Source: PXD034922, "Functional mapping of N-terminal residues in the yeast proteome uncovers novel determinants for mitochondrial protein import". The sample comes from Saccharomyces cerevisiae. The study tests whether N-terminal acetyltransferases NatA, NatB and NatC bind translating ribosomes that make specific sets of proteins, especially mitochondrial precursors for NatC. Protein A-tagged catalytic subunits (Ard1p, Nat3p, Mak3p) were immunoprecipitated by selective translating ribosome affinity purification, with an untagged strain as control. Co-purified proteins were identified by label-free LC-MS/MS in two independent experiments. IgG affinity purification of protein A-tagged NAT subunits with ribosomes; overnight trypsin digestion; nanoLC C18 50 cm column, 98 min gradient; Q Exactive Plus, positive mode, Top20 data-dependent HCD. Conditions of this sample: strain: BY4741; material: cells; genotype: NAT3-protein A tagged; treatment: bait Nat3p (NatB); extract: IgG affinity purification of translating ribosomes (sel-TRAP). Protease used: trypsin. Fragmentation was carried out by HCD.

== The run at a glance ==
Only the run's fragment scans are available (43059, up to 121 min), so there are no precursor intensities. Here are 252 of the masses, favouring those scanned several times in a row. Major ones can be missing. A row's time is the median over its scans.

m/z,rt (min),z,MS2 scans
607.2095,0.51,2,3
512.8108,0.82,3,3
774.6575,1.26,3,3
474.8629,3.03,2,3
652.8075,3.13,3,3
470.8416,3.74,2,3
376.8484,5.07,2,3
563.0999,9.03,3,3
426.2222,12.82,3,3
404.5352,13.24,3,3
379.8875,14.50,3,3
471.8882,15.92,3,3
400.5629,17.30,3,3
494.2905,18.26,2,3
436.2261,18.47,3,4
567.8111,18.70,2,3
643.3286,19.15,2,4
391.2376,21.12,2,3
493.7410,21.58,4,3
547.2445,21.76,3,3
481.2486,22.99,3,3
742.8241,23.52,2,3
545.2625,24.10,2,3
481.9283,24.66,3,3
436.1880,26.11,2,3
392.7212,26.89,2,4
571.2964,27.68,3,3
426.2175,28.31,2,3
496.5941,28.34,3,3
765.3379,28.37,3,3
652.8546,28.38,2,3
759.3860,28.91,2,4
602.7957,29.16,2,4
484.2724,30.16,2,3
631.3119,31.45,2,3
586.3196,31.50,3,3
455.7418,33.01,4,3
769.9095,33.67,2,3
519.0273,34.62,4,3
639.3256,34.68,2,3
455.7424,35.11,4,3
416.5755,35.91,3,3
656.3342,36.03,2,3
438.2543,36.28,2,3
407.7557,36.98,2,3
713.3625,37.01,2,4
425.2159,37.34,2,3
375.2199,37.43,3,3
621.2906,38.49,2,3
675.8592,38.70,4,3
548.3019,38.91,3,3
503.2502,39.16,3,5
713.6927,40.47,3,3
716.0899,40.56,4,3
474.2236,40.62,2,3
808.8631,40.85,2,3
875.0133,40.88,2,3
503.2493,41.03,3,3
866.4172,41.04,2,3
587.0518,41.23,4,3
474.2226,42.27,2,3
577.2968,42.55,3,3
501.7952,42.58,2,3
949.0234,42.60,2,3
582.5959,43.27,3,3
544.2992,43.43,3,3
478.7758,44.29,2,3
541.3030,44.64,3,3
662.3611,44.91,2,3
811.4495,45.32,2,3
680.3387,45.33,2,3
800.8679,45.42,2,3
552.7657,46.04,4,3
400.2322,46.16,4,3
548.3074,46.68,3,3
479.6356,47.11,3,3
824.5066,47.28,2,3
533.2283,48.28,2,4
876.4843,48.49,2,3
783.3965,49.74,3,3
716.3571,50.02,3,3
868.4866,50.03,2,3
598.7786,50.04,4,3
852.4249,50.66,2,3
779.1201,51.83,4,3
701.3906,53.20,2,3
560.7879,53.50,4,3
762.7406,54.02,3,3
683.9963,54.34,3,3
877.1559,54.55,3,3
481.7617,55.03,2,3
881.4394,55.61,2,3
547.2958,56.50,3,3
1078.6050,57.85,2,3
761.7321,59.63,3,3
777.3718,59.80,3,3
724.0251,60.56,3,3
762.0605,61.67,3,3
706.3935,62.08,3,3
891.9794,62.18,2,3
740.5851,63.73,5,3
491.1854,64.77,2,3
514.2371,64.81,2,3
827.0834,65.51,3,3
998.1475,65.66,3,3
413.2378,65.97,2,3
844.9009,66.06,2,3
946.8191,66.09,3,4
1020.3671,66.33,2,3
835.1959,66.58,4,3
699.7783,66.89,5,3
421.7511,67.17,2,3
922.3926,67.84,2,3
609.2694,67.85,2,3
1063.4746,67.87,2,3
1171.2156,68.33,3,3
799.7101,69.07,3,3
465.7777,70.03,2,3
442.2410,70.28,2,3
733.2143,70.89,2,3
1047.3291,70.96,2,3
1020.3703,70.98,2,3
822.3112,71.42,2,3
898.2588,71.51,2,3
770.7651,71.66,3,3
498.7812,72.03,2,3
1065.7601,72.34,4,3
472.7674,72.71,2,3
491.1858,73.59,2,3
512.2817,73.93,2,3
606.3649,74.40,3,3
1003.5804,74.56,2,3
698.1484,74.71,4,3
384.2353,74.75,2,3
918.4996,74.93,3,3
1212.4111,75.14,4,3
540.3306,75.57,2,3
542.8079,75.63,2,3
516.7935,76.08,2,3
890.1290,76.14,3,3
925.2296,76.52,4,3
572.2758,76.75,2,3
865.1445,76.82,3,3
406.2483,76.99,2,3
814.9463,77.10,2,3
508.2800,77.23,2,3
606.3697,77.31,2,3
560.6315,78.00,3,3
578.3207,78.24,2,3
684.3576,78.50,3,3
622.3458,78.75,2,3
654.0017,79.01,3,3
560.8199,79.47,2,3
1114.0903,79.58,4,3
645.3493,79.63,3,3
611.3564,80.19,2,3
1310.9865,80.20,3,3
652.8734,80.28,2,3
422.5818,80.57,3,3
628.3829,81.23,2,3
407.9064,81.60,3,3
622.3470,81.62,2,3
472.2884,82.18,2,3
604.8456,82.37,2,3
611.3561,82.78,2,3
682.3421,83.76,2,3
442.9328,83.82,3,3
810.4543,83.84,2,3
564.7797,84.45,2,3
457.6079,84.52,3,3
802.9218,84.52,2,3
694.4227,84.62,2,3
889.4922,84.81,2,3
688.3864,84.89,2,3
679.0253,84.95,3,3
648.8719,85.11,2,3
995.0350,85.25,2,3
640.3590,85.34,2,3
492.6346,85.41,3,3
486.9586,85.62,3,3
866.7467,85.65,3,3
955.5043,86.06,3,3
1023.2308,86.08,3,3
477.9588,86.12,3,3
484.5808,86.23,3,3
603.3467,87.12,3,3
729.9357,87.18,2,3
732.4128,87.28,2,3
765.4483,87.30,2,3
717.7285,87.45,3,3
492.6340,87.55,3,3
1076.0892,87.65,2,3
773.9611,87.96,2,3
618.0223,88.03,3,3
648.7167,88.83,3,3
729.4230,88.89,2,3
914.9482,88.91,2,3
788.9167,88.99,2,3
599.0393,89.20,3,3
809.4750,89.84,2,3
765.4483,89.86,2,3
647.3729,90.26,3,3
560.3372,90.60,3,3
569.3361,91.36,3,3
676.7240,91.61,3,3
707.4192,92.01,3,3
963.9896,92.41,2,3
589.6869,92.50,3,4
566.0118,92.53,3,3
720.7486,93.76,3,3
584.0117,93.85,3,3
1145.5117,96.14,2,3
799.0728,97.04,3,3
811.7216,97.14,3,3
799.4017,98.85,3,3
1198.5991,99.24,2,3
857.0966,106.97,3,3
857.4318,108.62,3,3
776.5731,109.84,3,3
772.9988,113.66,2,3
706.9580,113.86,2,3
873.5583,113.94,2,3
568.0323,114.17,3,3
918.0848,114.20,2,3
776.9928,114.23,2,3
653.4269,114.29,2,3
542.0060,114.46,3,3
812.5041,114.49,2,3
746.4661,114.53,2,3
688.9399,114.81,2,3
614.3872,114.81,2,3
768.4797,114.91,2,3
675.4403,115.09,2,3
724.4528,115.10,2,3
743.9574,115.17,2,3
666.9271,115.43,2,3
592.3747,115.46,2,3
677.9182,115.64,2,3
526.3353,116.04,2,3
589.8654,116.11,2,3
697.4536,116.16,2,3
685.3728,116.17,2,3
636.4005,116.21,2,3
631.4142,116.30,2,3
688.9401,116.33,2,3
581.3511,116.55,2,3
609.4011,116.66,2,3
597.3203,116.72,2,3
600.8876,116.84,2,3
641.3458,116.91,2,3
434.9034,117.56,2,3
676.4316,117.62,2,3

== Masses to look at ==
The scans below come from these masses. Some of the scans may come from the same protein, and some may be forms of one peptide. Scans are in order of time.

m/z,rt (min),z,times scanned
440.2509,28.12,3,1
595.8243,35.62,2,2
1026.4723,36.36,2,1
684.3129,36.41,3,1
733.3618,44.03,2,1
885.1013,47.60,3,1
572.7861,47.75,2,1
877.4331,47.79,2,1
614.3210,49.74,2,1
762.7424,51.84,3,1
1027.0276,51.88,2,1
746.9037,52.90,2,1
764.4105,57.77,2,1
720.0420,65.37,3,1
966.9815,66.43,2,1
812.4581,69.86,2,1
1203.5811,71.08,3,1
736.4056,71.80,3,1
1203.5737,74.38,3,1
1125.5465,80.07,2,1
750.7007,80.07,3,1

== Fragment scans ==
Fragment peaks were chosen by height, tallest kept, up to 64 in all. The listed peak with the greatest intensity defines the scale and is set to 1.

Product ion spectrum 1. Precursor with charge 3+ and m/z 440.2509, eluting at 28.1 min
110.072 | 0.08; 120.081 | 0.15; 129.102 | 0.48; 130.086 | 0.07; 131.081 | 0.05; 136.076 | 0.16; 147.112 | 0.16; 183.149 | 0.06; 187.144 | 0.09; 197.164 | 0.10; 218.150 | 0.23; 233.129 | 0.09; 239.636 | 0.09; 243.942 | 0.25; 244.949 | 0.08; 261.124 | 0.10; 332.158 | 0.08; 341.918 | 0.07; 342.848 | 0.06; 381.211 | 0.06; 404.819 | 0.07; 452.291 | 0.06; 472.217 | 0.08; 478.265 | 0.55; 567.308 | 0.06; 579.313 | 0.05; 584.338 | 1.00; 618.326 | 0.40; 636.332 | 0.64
Fragment annotation: 129.102 y1-H2O, 130.086 y1-NH3, 136.076 imm Y, 147.112 y1, 218.150 y2, 233.129 int. PY-CO, 239.636 y4^2+, 261.124 int. PY, 332.158 int. PYA, 381.211 y3, 478.265 y4, 567.308 b5-NH3, 579.313 y5, 584.338 b5, 618.326 y6-H2O, 636.332 y6
Best candidate: KILNDVGTPYAK (0.99)
Protein: Nuclear division defective protein 1 (NDD1, Q08887)

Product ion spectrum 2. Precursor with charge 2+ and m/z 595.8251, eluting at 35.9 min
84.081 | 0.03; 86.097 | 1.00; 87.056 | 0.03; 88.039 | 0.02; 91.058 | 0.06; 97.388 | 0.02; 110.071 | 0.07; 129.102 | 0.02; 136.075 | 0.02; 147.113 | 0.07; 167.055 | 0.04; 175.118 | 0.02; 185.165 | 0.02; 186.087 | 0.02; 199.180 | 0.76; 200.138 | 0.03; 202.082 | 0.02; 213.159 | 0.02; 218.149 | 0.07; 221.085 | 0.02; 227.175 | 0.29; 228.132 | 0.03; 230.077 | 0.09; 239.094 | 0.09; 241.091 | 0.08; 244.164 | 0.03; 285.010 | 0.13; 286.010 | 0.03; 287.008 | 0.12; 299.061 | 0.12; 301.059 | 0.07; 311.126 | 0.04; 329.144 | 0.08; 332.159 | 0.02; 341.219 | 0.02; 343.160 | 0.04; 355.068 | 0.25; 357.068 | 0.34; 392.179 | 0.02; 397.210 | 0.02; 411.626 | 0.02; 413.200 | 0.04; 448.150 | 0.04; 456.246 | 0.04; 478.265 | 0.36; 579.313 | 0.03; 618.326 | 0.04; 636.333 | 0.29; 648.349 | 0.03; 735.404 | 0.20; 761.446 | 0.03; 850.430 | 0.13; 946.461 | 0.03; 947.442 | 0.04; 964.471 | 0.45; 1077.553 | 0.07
Compared with scan 1, the neutral mass is about 128.10 Da lighter. The peaks in common include scan 1's y1, y2, y4, y5 and y6. Moved by the same mass: that scan's b5 to 456.246 (b4 here).
Fragment annotation: 84.081 imm K-NH3, 86.097 imm L/I, 87.056 imm N, 88.039 imm D, 129.102 y1-H2O, 136.075 imm Y, 147.113 y1, 199.180 a2, 200.138 y2-H2O, 202.082 int. ND-CO, 218.149 y2, 227.175 b2, 228.132 int. LN, 230.077 int. ND, 329.144 int. NDV, 332.159 int. PYA, 341.219 b3, 343.160 int. LND, 456.246 b4, 478.265 y4, 579.313 y5, 618.326 y6-H2O, 636.333 y6, 735.404 y7, 850.430 y8, 946.461 y9-H2O, 947.442 y9-NH3, 964.471 y9, 1077.553 y10
Best candidate: ILNDVGTPYAK (0.99)
Protein: Nuclear division defective protein 1 (NDD1, Q08887)

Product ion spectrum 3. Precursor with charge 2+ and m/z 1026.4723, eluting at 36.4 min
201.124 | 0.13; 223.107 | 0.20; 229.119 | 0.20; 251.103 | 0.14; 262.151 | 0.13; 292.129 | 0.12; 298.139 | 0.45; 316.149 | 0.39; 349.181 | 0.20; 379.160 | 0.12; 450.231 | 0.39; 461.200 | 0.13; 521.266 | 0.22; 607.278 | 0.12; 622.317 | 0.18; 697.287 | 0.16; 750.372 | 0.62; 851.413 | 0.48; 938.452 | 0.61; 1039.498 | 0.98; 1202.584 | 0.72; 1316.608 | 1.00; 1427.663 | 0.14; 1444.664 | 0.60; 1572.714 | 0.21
Fragment annotation: 201.124 a2, 223.107 int. SY-CO, 229.119 b2, 251.103 int. SY, 262.151 y2, 292.129 int. YQ, 298.139 b3-H2O, 316.149 b3, 349.181 y3, 379.160 int. SYQ, 450.231 y4, 461.200 b4-H2O, 521.266 y5, 607.278 b5, 622.317 y6, 750.372 y8, 851.413 y9, 938.452 y10, 1039.498 y11, 1316.608 y13, 1444.664 y14, 1572.714 y15
Best candidate: DISYQQNYTSTGATATSSR isolated at M+1 (0.99)
Protein: Nuclear division defective protein 1 (NDD1, Q08887)

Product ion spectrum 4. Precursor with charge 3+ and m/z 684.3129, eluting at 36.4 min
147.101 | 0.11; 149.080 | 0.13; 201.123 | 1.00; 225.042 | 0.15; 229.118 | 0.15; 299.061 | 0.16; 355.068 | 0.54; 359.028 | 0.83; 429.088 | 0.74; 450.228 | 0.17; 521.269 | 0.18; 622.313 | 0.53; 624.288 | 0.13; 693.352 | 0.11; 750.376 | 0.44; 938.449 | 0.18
Fragment annotation: 201.123 a2, 229.118 b2, 450.228 y4, 521.269 y5, 622.313 y6, 693.352 y7, 750.376 y8, 938.449 y10
Best candidate: DISYQQNYTSTGATATSSR (0.90)
Protein: Nuclear division defective protein 1 (NDD1, Q08887)

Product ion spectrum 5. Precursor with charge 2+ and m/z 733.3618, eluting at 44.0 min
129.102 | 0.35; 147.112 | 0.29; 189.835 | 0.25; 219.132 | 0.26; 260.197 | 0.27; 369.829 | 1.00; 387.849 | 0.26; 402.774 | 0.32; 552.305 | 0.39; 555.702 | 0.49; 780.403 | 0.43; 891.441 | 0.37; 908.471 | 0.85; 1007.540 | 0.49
Fragment annotation: 129.102 y1-H2O, 147.112 y1, 260.197 y2, 552.305 y4, 780.403 y6, 891.441 y7-NH3, 908.471 y7, 1007.540 y8
Best candidate: AGSNEVQLDYELK (0.99)
Protein: DNA repair and recombination protein RDH54 (RDH54, P38086)

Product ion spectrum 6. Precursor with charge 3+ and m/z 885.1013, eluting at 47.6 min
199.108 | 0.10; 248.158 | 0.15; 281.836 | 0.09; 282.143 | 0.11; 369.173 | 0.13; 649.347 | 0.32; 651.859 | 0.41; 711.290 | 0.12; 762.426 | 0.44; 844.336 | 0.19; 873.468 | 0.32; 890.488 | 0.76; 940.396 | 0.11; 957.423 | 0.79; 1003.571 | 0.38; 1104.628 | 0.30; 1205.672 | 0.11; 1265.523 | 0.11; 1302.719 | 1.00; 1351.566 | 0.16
Fragment annotation: 199.108 int. PT, 248.158 y2, 649.347 y6, 651.859 y12^2+, 762.426 y7, 844.336 b7, 873.468 y8-NH3, 890.488 y8, 940.396 b8-NH3, 957.423 b8, 1003.571 y9, 1104.628 y10, 1205.672 y11, 1302.719 y12, 1351.566 b12
Best candidate: DNENKQDIYGSSPTTIQLNSSITK (0.90)
Protein: Nuclear division defective protein 1 (NDD1, Q08887)

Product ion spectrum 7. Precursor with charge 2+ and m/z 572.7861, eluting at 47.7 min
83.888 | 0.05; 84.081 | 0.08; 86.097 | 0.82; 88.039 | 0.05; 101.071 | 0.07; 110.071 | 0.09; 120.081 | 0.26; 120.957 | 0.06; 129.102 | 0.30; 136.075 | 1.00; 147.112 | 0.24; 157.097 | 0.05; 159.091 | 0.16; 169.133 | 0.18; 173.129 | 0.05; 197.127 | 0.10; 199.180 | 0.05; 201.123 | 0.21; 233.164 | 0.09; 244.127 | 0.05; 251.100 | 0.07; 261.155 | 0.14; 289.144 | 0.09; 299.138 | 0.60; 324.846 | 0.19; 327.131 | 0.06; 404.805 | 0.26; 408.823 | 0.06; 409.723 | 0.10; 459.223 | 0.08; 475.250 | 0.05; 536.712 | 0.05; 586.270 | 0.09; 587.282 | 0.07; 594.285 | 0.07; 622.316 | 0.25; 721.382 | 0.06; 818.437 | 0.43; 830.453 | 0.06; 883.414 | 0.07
Fragment annotation: 84.081 imm K-NH3, 88.039 imm D, 120.081 imm F, 129.102 y1-H2O, 136.075 imm Y, 147.112 y1, 169.133 int. PV-CO, 197.127 int. PV, 244.127 y2-NH3, 261.155 y2, 299.138 a2, 327.131 b2, 409.723 y7^2+, 459.223 int. PVFD, 475.250 y4, 622.316 y5, 721.382 y6, 818.437 y7
Best candidate: YYPVFDVNK (0.99)
Protein: DNA repair and recombination protein RDH54 (RDH54, P38086)

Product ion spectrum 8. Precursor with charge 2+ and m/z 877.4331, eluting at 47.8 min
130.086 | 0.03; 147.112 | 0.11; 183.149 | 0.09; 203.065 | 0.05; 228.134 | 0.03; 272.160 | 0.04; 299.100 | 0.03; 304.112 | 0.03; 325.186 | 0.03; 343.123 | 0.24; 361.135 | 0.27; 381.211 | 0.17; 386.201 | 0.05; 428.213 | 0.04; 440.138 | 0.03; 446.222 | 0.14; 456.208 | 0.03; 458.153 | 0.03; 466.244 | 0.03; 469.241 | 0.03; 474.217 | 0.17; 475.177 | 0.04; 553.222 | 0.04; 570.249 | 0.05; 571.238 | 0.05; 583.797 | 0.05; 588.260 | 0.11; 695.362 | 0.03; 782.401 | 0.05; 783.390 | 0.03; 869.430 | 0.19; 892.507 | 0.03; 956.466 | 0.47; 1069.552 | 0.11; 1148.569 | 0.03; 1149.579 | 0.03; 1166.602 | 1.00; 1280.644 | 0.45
Fragment annotation: 130.086 y1-NH3, 147.112 y1, 203.065 b2, 228.134 int. IN, 272.160 int. TGI, 304.112 b3, 325.186 int. INP, 343.123 b4-H2O, 361.135 b4, 381.211 y3, 386.201 int. TGIN, 446.222 a5, 456.208 b5-H2O, 474.217 b5, 570.249 b6-H2O, 571.238 b6-NH3, 583.797 y11^2+, 588.260 b6, 695.362 y6, 782.401 y7, 869.430 y8, 956.466 y9, 1069.552 y10, 1149.579 y11-NH3, 1166.602 y11, 1280.644 y12
Best candidate: SDTGINPISSSNTVSFK (0.99)
Protein: Nuclear division defective protein 1 (NDD1, Q08887)

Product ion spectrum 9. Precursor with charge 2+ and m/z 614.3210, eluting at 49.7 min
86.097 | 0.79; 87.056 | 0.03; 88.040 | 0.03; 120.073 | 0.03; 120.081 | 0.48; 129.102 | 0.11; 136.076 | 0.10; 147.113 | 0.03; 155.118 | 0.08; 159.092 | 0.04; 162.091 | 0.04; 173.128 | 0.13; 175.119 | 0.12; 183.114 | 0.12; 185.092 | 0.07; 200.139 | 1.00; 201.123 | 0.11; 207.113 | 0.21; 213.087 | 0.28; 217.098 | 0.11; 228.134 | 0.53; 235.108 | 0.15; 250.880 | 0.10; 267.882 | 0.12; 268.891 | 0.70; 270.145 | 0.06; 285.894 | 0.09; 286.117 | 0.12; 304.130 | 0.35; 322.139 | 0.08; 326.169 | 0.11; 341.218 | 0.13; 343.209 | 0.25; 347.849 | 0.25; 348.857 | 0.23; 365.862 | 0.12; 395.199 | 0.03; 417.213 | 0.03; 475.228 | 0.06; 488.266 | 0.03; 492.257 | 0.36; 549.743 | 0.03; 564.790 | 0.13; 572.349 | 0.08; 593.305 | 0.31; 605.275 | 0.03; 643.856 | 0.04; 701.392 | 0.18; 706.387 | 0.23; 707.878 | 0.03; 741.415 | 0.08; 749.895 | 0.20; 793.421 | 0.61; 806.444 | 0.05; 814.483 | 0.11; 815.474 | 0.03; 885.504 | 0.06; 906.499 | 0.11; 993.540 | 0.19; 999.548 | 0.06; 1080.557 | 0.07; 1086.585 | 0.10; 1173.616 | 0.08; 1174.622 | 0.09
Fragment annotation: 86.097 imm L/I, 120.081 imm F, 136.076 imm Y, 173.128 int. SL-CO, 175.119 y1, 183.114 int. SL-H2O, 201.123 int. SL, 207.113 a2, 217.098 b2-H2O, 235.108 b2, 304.130 b3-H2O, 322.139 b3, 395.199 y3, 417.213 b4-H2O, 475.228 y4-NH3, 488.266 y9-H2O^2+, 492.257 y4, 593.305 y5, 706.387 y6, 793.421 y7, 906.499 y8, 993.540 y9, 1080.557 y10
Best candidate: FSSLSLTPYGR (0.99)
Protein: Nuclear division defective protein 1 (NDD1, Q08887)

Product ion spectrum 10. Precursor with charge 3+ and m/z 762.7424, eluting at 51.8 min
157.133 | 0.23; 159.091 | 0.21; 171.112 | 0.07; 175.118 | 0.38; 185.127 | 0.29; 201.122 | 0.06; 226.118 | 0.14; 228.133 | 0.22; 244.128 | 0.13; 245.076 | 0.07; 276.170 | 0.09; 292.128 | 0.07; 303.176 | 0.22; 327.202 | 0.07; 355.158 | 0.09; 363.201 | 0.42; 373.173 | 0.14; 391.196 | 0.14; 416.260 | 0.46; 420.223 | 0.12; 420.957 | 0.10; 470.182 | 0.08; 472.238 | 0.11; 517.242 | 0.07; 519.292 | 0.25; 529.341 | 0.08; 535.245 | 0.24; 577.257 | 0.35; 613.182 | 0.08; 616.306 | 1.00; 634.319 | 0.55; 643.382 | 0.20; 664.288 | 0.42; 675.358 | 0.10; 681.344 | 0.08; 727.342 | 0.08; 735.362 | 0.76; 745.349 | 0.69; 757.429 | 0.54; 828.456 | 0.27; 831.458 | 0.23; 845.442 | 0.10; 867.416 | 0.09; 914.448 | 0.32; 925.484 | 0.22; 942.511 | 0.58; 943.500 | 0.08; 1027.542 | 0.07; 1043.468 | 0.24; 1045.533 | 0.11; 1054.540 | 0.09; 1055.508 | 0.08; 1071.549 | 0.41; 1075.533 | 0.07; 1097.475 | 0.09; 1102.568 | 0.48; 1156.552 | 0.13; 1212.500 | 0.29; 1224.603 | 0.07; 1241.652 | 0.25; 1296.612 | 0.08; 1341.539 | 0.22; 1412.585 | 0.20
Fragment annotation: 175.118 y1, 226.118 b2-H2O, 244.128 b2, 303.176 y2, 416.260 y3, 529.341 y4, 643.382 y5, 757.429 y6, 828.456 y7, 845.442 b8, 914.448 b9-H2O, 925.484 y8-NH3, 942.511 y8, 1027.542 b10-H2O, 1071.549 y9, 1102.568 b11, 1241.652 y11
Best candidate: KDITTNATSIGLENANNILQR (0.99)
Protein: Nuclear division defective protein 1 (NDD1, Q08887)

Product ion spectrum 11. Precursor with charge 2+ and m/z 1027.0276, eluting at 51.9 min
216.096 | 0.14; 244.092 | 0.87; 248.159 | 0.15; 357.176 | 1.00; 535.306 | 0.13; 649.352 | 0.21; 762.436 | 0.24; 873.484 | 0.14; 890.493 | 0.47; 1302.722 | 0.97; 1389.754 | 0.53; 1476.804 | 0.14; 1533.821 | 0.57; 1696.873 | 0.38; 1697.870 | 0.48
Compared with scan 6, the neutral mass is about 600.24 Da lighter. Shared peaks include that scan's y2, y6, y7, y8 and y12. Shifted by that mass: scan 6's b7 to 244.092 (b2 here), b8 to 357.176 (b3 here).
Fragment annotation: 216.096 a2, 244.092 b2, 248.159 y2, 357.176 b3, 535.306 y5, 649.352 y6, 762.436 y7, 890.493 y8, 1302.722 y12, 1389.754 y13, 1476.804 y14, 1533.821 y15, 1696.873 y16, 1697.870 y16 iso1
Best candidate: QDIYGSSPTTIQLNSSITK (0.99)
Protein: Nuclear division defective protein 1 (NDD1, Q08887)

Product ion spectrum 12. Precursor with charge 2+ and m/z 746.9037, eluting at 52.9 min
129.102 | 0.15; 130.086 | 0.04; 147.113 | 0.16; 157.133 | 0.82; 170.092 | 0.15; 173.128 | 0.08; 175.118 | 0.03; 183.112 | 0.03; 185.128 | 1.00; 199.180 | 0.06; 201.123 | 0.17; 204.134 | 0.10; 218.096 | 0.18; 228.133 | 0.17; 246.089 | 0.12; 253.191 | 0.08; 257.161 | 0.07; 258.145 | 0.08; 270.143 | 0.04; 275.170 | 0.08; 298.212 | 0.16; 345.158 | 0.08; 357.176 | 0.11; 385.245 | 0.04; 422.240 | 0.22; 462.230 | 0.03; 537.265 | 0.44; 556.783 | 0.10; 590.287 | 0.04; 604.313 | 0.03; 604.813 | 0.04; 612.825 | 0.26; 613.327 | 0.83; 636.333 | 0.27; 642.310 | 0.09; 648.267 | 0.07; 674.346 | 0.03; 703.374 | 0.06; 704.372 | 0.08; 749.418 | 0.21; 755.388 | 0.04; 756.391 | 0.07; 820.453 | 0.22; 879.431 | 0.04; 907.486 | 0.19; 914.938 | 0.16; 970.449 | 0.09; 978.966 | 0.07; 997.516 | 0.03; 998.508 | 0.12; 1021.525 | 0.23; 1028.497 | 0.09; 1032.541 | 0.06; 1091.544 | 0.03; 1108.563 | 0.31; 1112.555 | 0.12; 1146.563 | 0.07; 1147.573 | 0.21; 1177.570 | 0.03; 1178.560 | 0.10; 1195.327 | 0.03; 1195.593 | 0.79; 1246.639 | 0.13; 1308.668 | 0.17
Fragment annotation: 129.102 y1-H2O, 130.086 y1-NH3, 147.113 y1, 157.133 a2, 173.128 int. IS-CO, 183.112 int. IS-H2O, 185.128 b2, 201.123 int. IS, 257.161 y2-H2O, 258.145 y2-NH3, 275.170 y2, 298.212 b3, 385.245 b4, 422.240 y3, 537.265 y4, 636.333 y5, 749.418 y6, 820.453 y7, 907.486 y8, 1021.525 y9, 1091.544 y10-NH3, 1108.563 y10, 1178.560 y11-NH3, 1195.593 y11, 1308.668 y12
Best candidate: ALISSNSALVDFQK (0.99)
Protein: Nuclear division defective protein 1 (NDD1, Q08887)

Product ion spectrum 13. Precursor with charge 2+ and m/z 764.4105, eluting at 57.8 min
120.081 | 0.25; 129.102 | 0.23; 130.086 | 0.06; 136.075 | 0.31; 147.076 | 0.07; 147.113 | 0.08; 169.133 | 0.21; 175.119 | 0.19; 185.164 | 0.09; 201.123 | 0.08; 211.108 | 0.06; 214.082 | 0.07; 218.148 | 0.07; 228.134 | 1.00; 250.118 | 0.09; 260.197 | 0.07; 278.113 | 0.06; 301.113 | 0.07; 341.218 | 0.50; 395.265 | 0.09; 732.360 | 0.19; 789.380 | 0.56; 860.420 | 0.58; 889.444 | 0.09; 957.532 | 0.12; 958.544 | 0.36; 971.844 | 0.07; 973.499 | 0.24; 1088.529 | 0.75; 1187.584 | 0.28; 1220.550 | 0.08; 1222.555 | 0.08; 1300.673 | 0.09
Fragment annotation: 175.119 y1, 211.108 b2-NH3, 228.134 b2, 341.218 b3, 732.360 y6, 789.380 y7, 860.420 y8, 973.499 y9, 1088.529 y10, 1187.584 y11, 1300.673 y12
Best candidate: LNLVDLAGSENINR (0.99)
Protein: Kinesin-like protein KIP1 (KIP1, P28742)

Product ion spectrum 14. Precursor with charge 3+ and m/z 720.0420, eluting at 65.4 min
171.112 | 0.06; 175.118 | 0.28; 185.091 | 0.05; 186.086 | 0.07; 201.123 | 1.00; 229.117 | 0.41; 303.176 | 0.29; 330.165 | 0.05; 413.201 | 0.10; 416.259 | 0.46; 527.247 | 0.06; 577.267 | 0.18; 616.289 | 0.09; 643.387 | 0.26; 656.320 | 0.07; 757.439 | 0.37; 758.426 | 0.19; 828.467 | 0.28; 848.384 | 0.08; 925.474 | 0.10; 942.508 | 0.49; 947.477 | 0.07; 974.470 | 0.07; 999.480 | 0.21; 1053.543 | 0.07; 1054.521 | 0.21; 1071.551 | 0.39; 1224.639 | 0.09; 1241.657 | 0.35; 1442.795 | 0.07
Against scan 10, the neutral mass is about 128.10 Da lighter. The peaks in common include scan 10's y1, y2, y3, y5, y7, y8, y9 and y11. Moved by the same mass: that scan's b11 to 974.470 (b10 here).
Fragment annotation: 171.112 int. IG, 175.118 y1, 186.086 int. NA, 201.123 a2, 229.117 b2, 303.176 y2, 330.165 b3, 413.201 b4-H2O, 416.259 y3, 527.247 b5-H2O, 616.289 b6, 643.387 y5, 828.467 y7, 925.474 y8-NH3, 942.508 y8, 974.470 b10, 1053.543 y9-H2O, 1054.521 y9-NH3, 1071.551 y9, 1224.639 y11-NH3, 1241.657 y11
Best candidate: DITTNATSIGLENANNILQR (0.99)
Protein: Nuclear division defective protein 1 (NDD1, Q08887)

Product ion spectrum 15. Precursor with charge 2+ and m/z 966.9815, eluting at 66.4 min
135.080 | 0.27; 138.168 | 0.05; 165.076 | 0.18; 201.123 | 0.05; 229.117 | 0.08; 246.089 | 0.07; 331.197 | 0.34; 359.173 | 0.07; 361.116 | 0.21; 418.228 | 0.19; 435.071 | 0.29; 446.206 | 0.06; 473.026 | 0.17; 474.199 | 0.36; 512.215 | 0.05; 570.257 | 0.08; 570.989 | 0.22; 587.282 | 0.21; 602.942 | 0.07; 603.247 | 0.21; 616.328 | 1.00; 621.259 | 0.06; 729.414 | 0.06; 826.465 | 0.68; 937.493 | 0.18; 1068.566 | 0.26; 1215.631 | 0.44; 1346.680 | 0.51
Fragment annotation: 201.123 a2, 229.117 b2, 246.089 int. MN, 331.197 y3, 359.173 int. MNL, 361.116 int. DMN, 418.228 y4, 446.206 a4, 474.199 b4, 570.257 b5-NH3, 587.282 b5, 616.328 y6, 729.414 y7, 826.465 y8, 937.493 y9-NH3, 1068.566 y10, 1215.631 y11, 1346.680 y12
Best candidate: IDMNLMFNQPLPTSPSK (0.99)
Protein: Nuclear division defective protein 1 (NDD1, Q08887)

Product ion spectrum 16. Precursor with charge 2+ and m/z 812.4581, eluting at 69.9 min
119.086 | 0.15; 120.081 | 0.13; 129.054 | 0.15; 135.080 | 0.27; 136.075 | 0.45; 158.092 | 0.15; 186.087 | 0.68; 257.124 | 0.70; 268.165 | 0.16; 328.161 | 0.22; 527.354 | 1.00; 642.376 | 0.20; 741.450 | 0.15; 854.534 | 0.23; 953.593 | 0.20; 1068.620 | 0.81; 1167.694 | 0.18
Fragment annotation: 158.092 a2, 186.087 b2, 257.124 b3, 328.161 b4, 527.354 y5, 642.376 y6, 741.450 y7, 854.534 y8, 953.593 y9, 1068.620 y10, 1167.694 y11
Best candidate: NAAAEVDVIVDPLLGK (0.90)
Protein: DNA repair and recombination protein RDH54 (RDH54, P38086)

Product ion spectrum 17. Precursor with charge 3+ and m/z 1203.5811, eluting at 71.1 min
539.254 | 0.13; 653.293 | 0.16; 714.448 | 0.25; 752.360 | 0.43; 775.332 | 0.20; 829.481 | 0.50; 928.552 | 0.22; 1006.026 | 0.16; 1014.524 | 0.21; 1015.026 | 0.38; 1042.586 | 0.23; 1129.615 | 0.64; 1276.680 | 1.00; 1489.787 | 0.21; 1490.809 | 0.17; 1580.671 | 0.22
Fragment annotation: 539.254 int. PGQQQ, 653.293 int. PGQQQN, 714.448 y6, 775.332 b8-NH3, 829.481 y7, 928.552 y8, 1006.026 y18-NH3^2+, 1014.524 y18^2+, 1015.026 y18^2+ iso1, 1042.586 y9, 1129.615 y10, 1276.680 y11, 1489.787 y13, 1580.671 b15
Best candidate: FVTDSNGAQQSTTENPGQQQNVFSNVDLNNLLK isolated at M+1 (0.85) / something else (0.15)
Protein: Nuclear division defective protein 1 (NDD1, Q08887)

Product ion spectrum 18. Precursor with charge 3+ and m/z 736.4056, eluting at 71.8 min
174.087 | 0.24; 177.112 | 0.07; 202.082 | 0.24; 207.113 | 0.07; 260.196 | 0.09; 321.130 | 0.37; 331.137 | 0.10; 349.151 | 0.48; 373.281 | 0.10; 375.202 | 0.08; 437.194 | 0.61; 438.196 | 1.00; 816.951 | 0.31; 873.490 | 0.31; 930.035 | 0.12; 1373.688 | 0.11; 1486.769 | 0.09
Fragment annotation: 174.087 a2, 202.082 b2, 260.196 y2, 331.137 b3-H2O, 349.151 b3, 373.281 y3, 816.951 y14^2+, 873.490 y15^2+, 930.035 y16^2+
Best candidate: NSFLLNEYLSRPITADLLK (0.90)
Protein: Histone transcription regulator 3 (HIR3, P47171)

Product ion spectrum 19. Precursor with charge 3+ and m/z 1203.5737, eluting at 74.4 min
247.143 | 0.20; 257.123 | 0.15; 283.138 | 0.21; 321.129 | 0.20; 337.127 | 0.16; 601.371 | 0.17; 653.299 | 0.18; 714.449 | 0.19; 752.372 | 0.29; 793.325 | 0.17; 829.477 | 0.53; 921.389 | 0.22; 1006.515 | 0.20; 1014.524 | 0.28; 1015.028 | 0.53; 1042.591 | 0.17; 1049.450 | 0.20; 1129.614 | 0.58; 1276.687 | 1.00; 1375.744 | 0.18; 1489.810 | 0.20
Fragment annotation: 247.143 b2, 257.123 int. QQ, 283.138 int. PGQ, 601.371 y5, 653.299 int. PGQQQN, 714.449 y6, 793.325 b8, 829.477 y7, 921.389 b9, 1014.524 y18^2+, 1015.028 y18^2+ iso1, 1042.591 y9, 1049.450 b10, 1129.614 y10, 1276.687 y11, 1375.744 y12, 1489.810 y13
Best candidate: FVTDSN[+0.9840]GAQQSTTENPGQQQNVFSNVDLNNLLK (0.80) / something else (0.20)
Protein: Nuclear division defective protein 1 (NDD1, Q08887), if the peptide is right

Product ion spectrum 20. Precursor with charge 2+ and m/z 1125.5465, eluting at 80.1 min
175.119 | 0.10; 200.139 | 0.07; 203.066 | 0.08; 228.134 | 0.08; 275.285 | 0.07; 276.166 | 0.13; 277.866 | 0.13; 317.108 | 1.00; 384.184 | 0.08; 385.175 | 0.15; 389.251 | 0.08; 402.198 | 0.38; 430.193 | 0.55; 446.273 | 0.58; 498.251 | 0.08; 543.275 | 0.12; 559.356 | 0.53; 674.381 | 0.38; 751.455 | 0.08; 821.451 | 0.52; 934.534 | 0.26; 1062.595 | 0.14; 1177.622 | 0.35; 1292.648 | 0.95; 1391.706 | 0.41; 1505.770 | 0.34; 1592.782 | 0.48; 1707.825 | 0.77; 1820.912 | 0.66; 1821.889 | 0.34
Fragment annotation: 175.119 y1, 200.139 int. NI-CO, 203.066 b2, 228.134 int. NI, 276.166 y2, 317.108 b3, 389.251 y3, 402.198 a4, 430.193 b4, 446.273 y4, 543.275 b5, 559.356 y5, 674.381 y6, 821.451 y7, 934.534 y8, 1062.595 y9, 1177.622 y10, 1292.648 y11, 1391.706 y12, 1505.770 y13, 1592.782 y14, 1707.825 y15, 1820.912 y16
Best candidate: SDNILDSNVDDQLFDLGLTR (0.99)
Protein: Nuclear division defective protein 1 (NDD1, Q08887)

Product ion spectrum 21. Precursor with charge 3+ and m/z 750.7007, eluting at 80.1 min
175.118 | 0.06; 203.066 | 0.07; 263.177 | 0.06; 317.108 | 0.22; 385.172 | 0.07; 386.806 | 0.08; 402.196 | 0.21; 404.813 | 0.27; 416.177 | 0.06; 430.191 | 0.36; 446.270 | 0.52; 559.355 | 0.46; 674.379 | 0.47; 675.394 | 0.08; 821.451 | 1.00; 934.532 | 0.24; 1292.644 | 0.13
The same neutral mass as scan 20, at another charge and at about the same time. Recurring here: scan 20's b4, y1, y4, y5, y6, y7, y8 and y11.
Fragment annotation: 175.118 y1, 203.066 b2, 317.108 b3, 402.196 a4, 416.177 int. DSNV, 430.191 b4, 446.270 y4, 559.355 y5, 674.379 y6, 821.451 y7, 934.532 y8, 1292.644 y11
Best candidate: SDNILDSNVDDQLFDLGLTR (0.99)
Protein: Nuclear division defective protein 1 (NDD1, Q08887)

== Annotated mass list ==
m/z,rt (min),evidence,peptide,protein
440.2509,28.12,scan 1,KILNDVGTPYAK,NDD1
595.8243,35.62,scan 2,ILNDVGTPYAK,NDD1
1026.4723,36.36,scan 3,DISYQQNYTSTGATATSSR isolated at M+1,NDD1
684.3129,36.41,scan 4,DISYQQNYTSTGATATSSR,NDD1
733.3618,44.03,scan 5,AGSNEVQLDYELK,RDH54
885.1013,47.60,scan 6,DNENKQDIYGSSPTTIQLNSSITK,NDD1
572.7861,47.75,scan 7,YYPVFDVNK,RDH54
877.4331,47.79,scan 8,SDTGINPISSSNTVSFK,NDD1
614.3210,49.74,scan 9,FSSLSLTPYGR,NDD1
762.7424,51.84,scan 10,KDITTNATSIGLENANNILQR,NDD1
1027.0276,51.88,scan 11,QDIYGSSPTTIQLNSSITK,NDD1
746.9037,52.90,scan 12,ALISSNSALVDFQK,NDD1
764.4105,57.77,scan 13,LNLVDLAGSENINR,KIP1
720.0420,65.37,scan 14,DITTNATSIGLENANNILQR,NDD1
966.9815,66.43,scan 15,IDMNLMFNQPLPTSPSK,NDD1
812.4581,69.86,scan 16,NAAAEVDVIVDPLLGK,RDH54
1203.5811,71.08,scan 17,FVTDSNGAQQSTTENPGQQQNVFSNVDLNNLLK isolated at M+1,NDD1
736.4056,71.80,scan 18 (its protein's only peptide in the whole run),NSFLLNEYLSRPITADLLK,HIR3 (rests on one peptide)
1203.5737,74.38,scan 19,FVTDSN[+0.9840]GAQQSTTENPGQQQNVFSNVDLNNLLK (uncertain),"NDD1, if the peptide is right"
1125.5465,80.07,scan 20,SDNILDSNVDDQLFDLGLTR,NDD1
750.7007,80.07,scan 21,SDNILDSNVDDQLFDLGLTR,NDD1

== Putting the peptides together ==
- Scans 1, 2, 3, 4, 6, 8, 9, 10, 11, 12, 14, 15, 17, 20 and 21: 13 peptides of Nuclear division defective protein 1 (NDD1, Q08887). These scans cover residues 4-22, 187-219, 241-257, 259-295, 298-318, 346-369, 386-405 and 440-456 of its 554 residues. Scan 19 may belong here too.
- Scans 5, 7 and 16: 3 peptides of DNA repair and recombination protein RDH54 (RDH54, P38086). These scans cover residues 167-179, 261-269 and 279-294 of its 958 residues.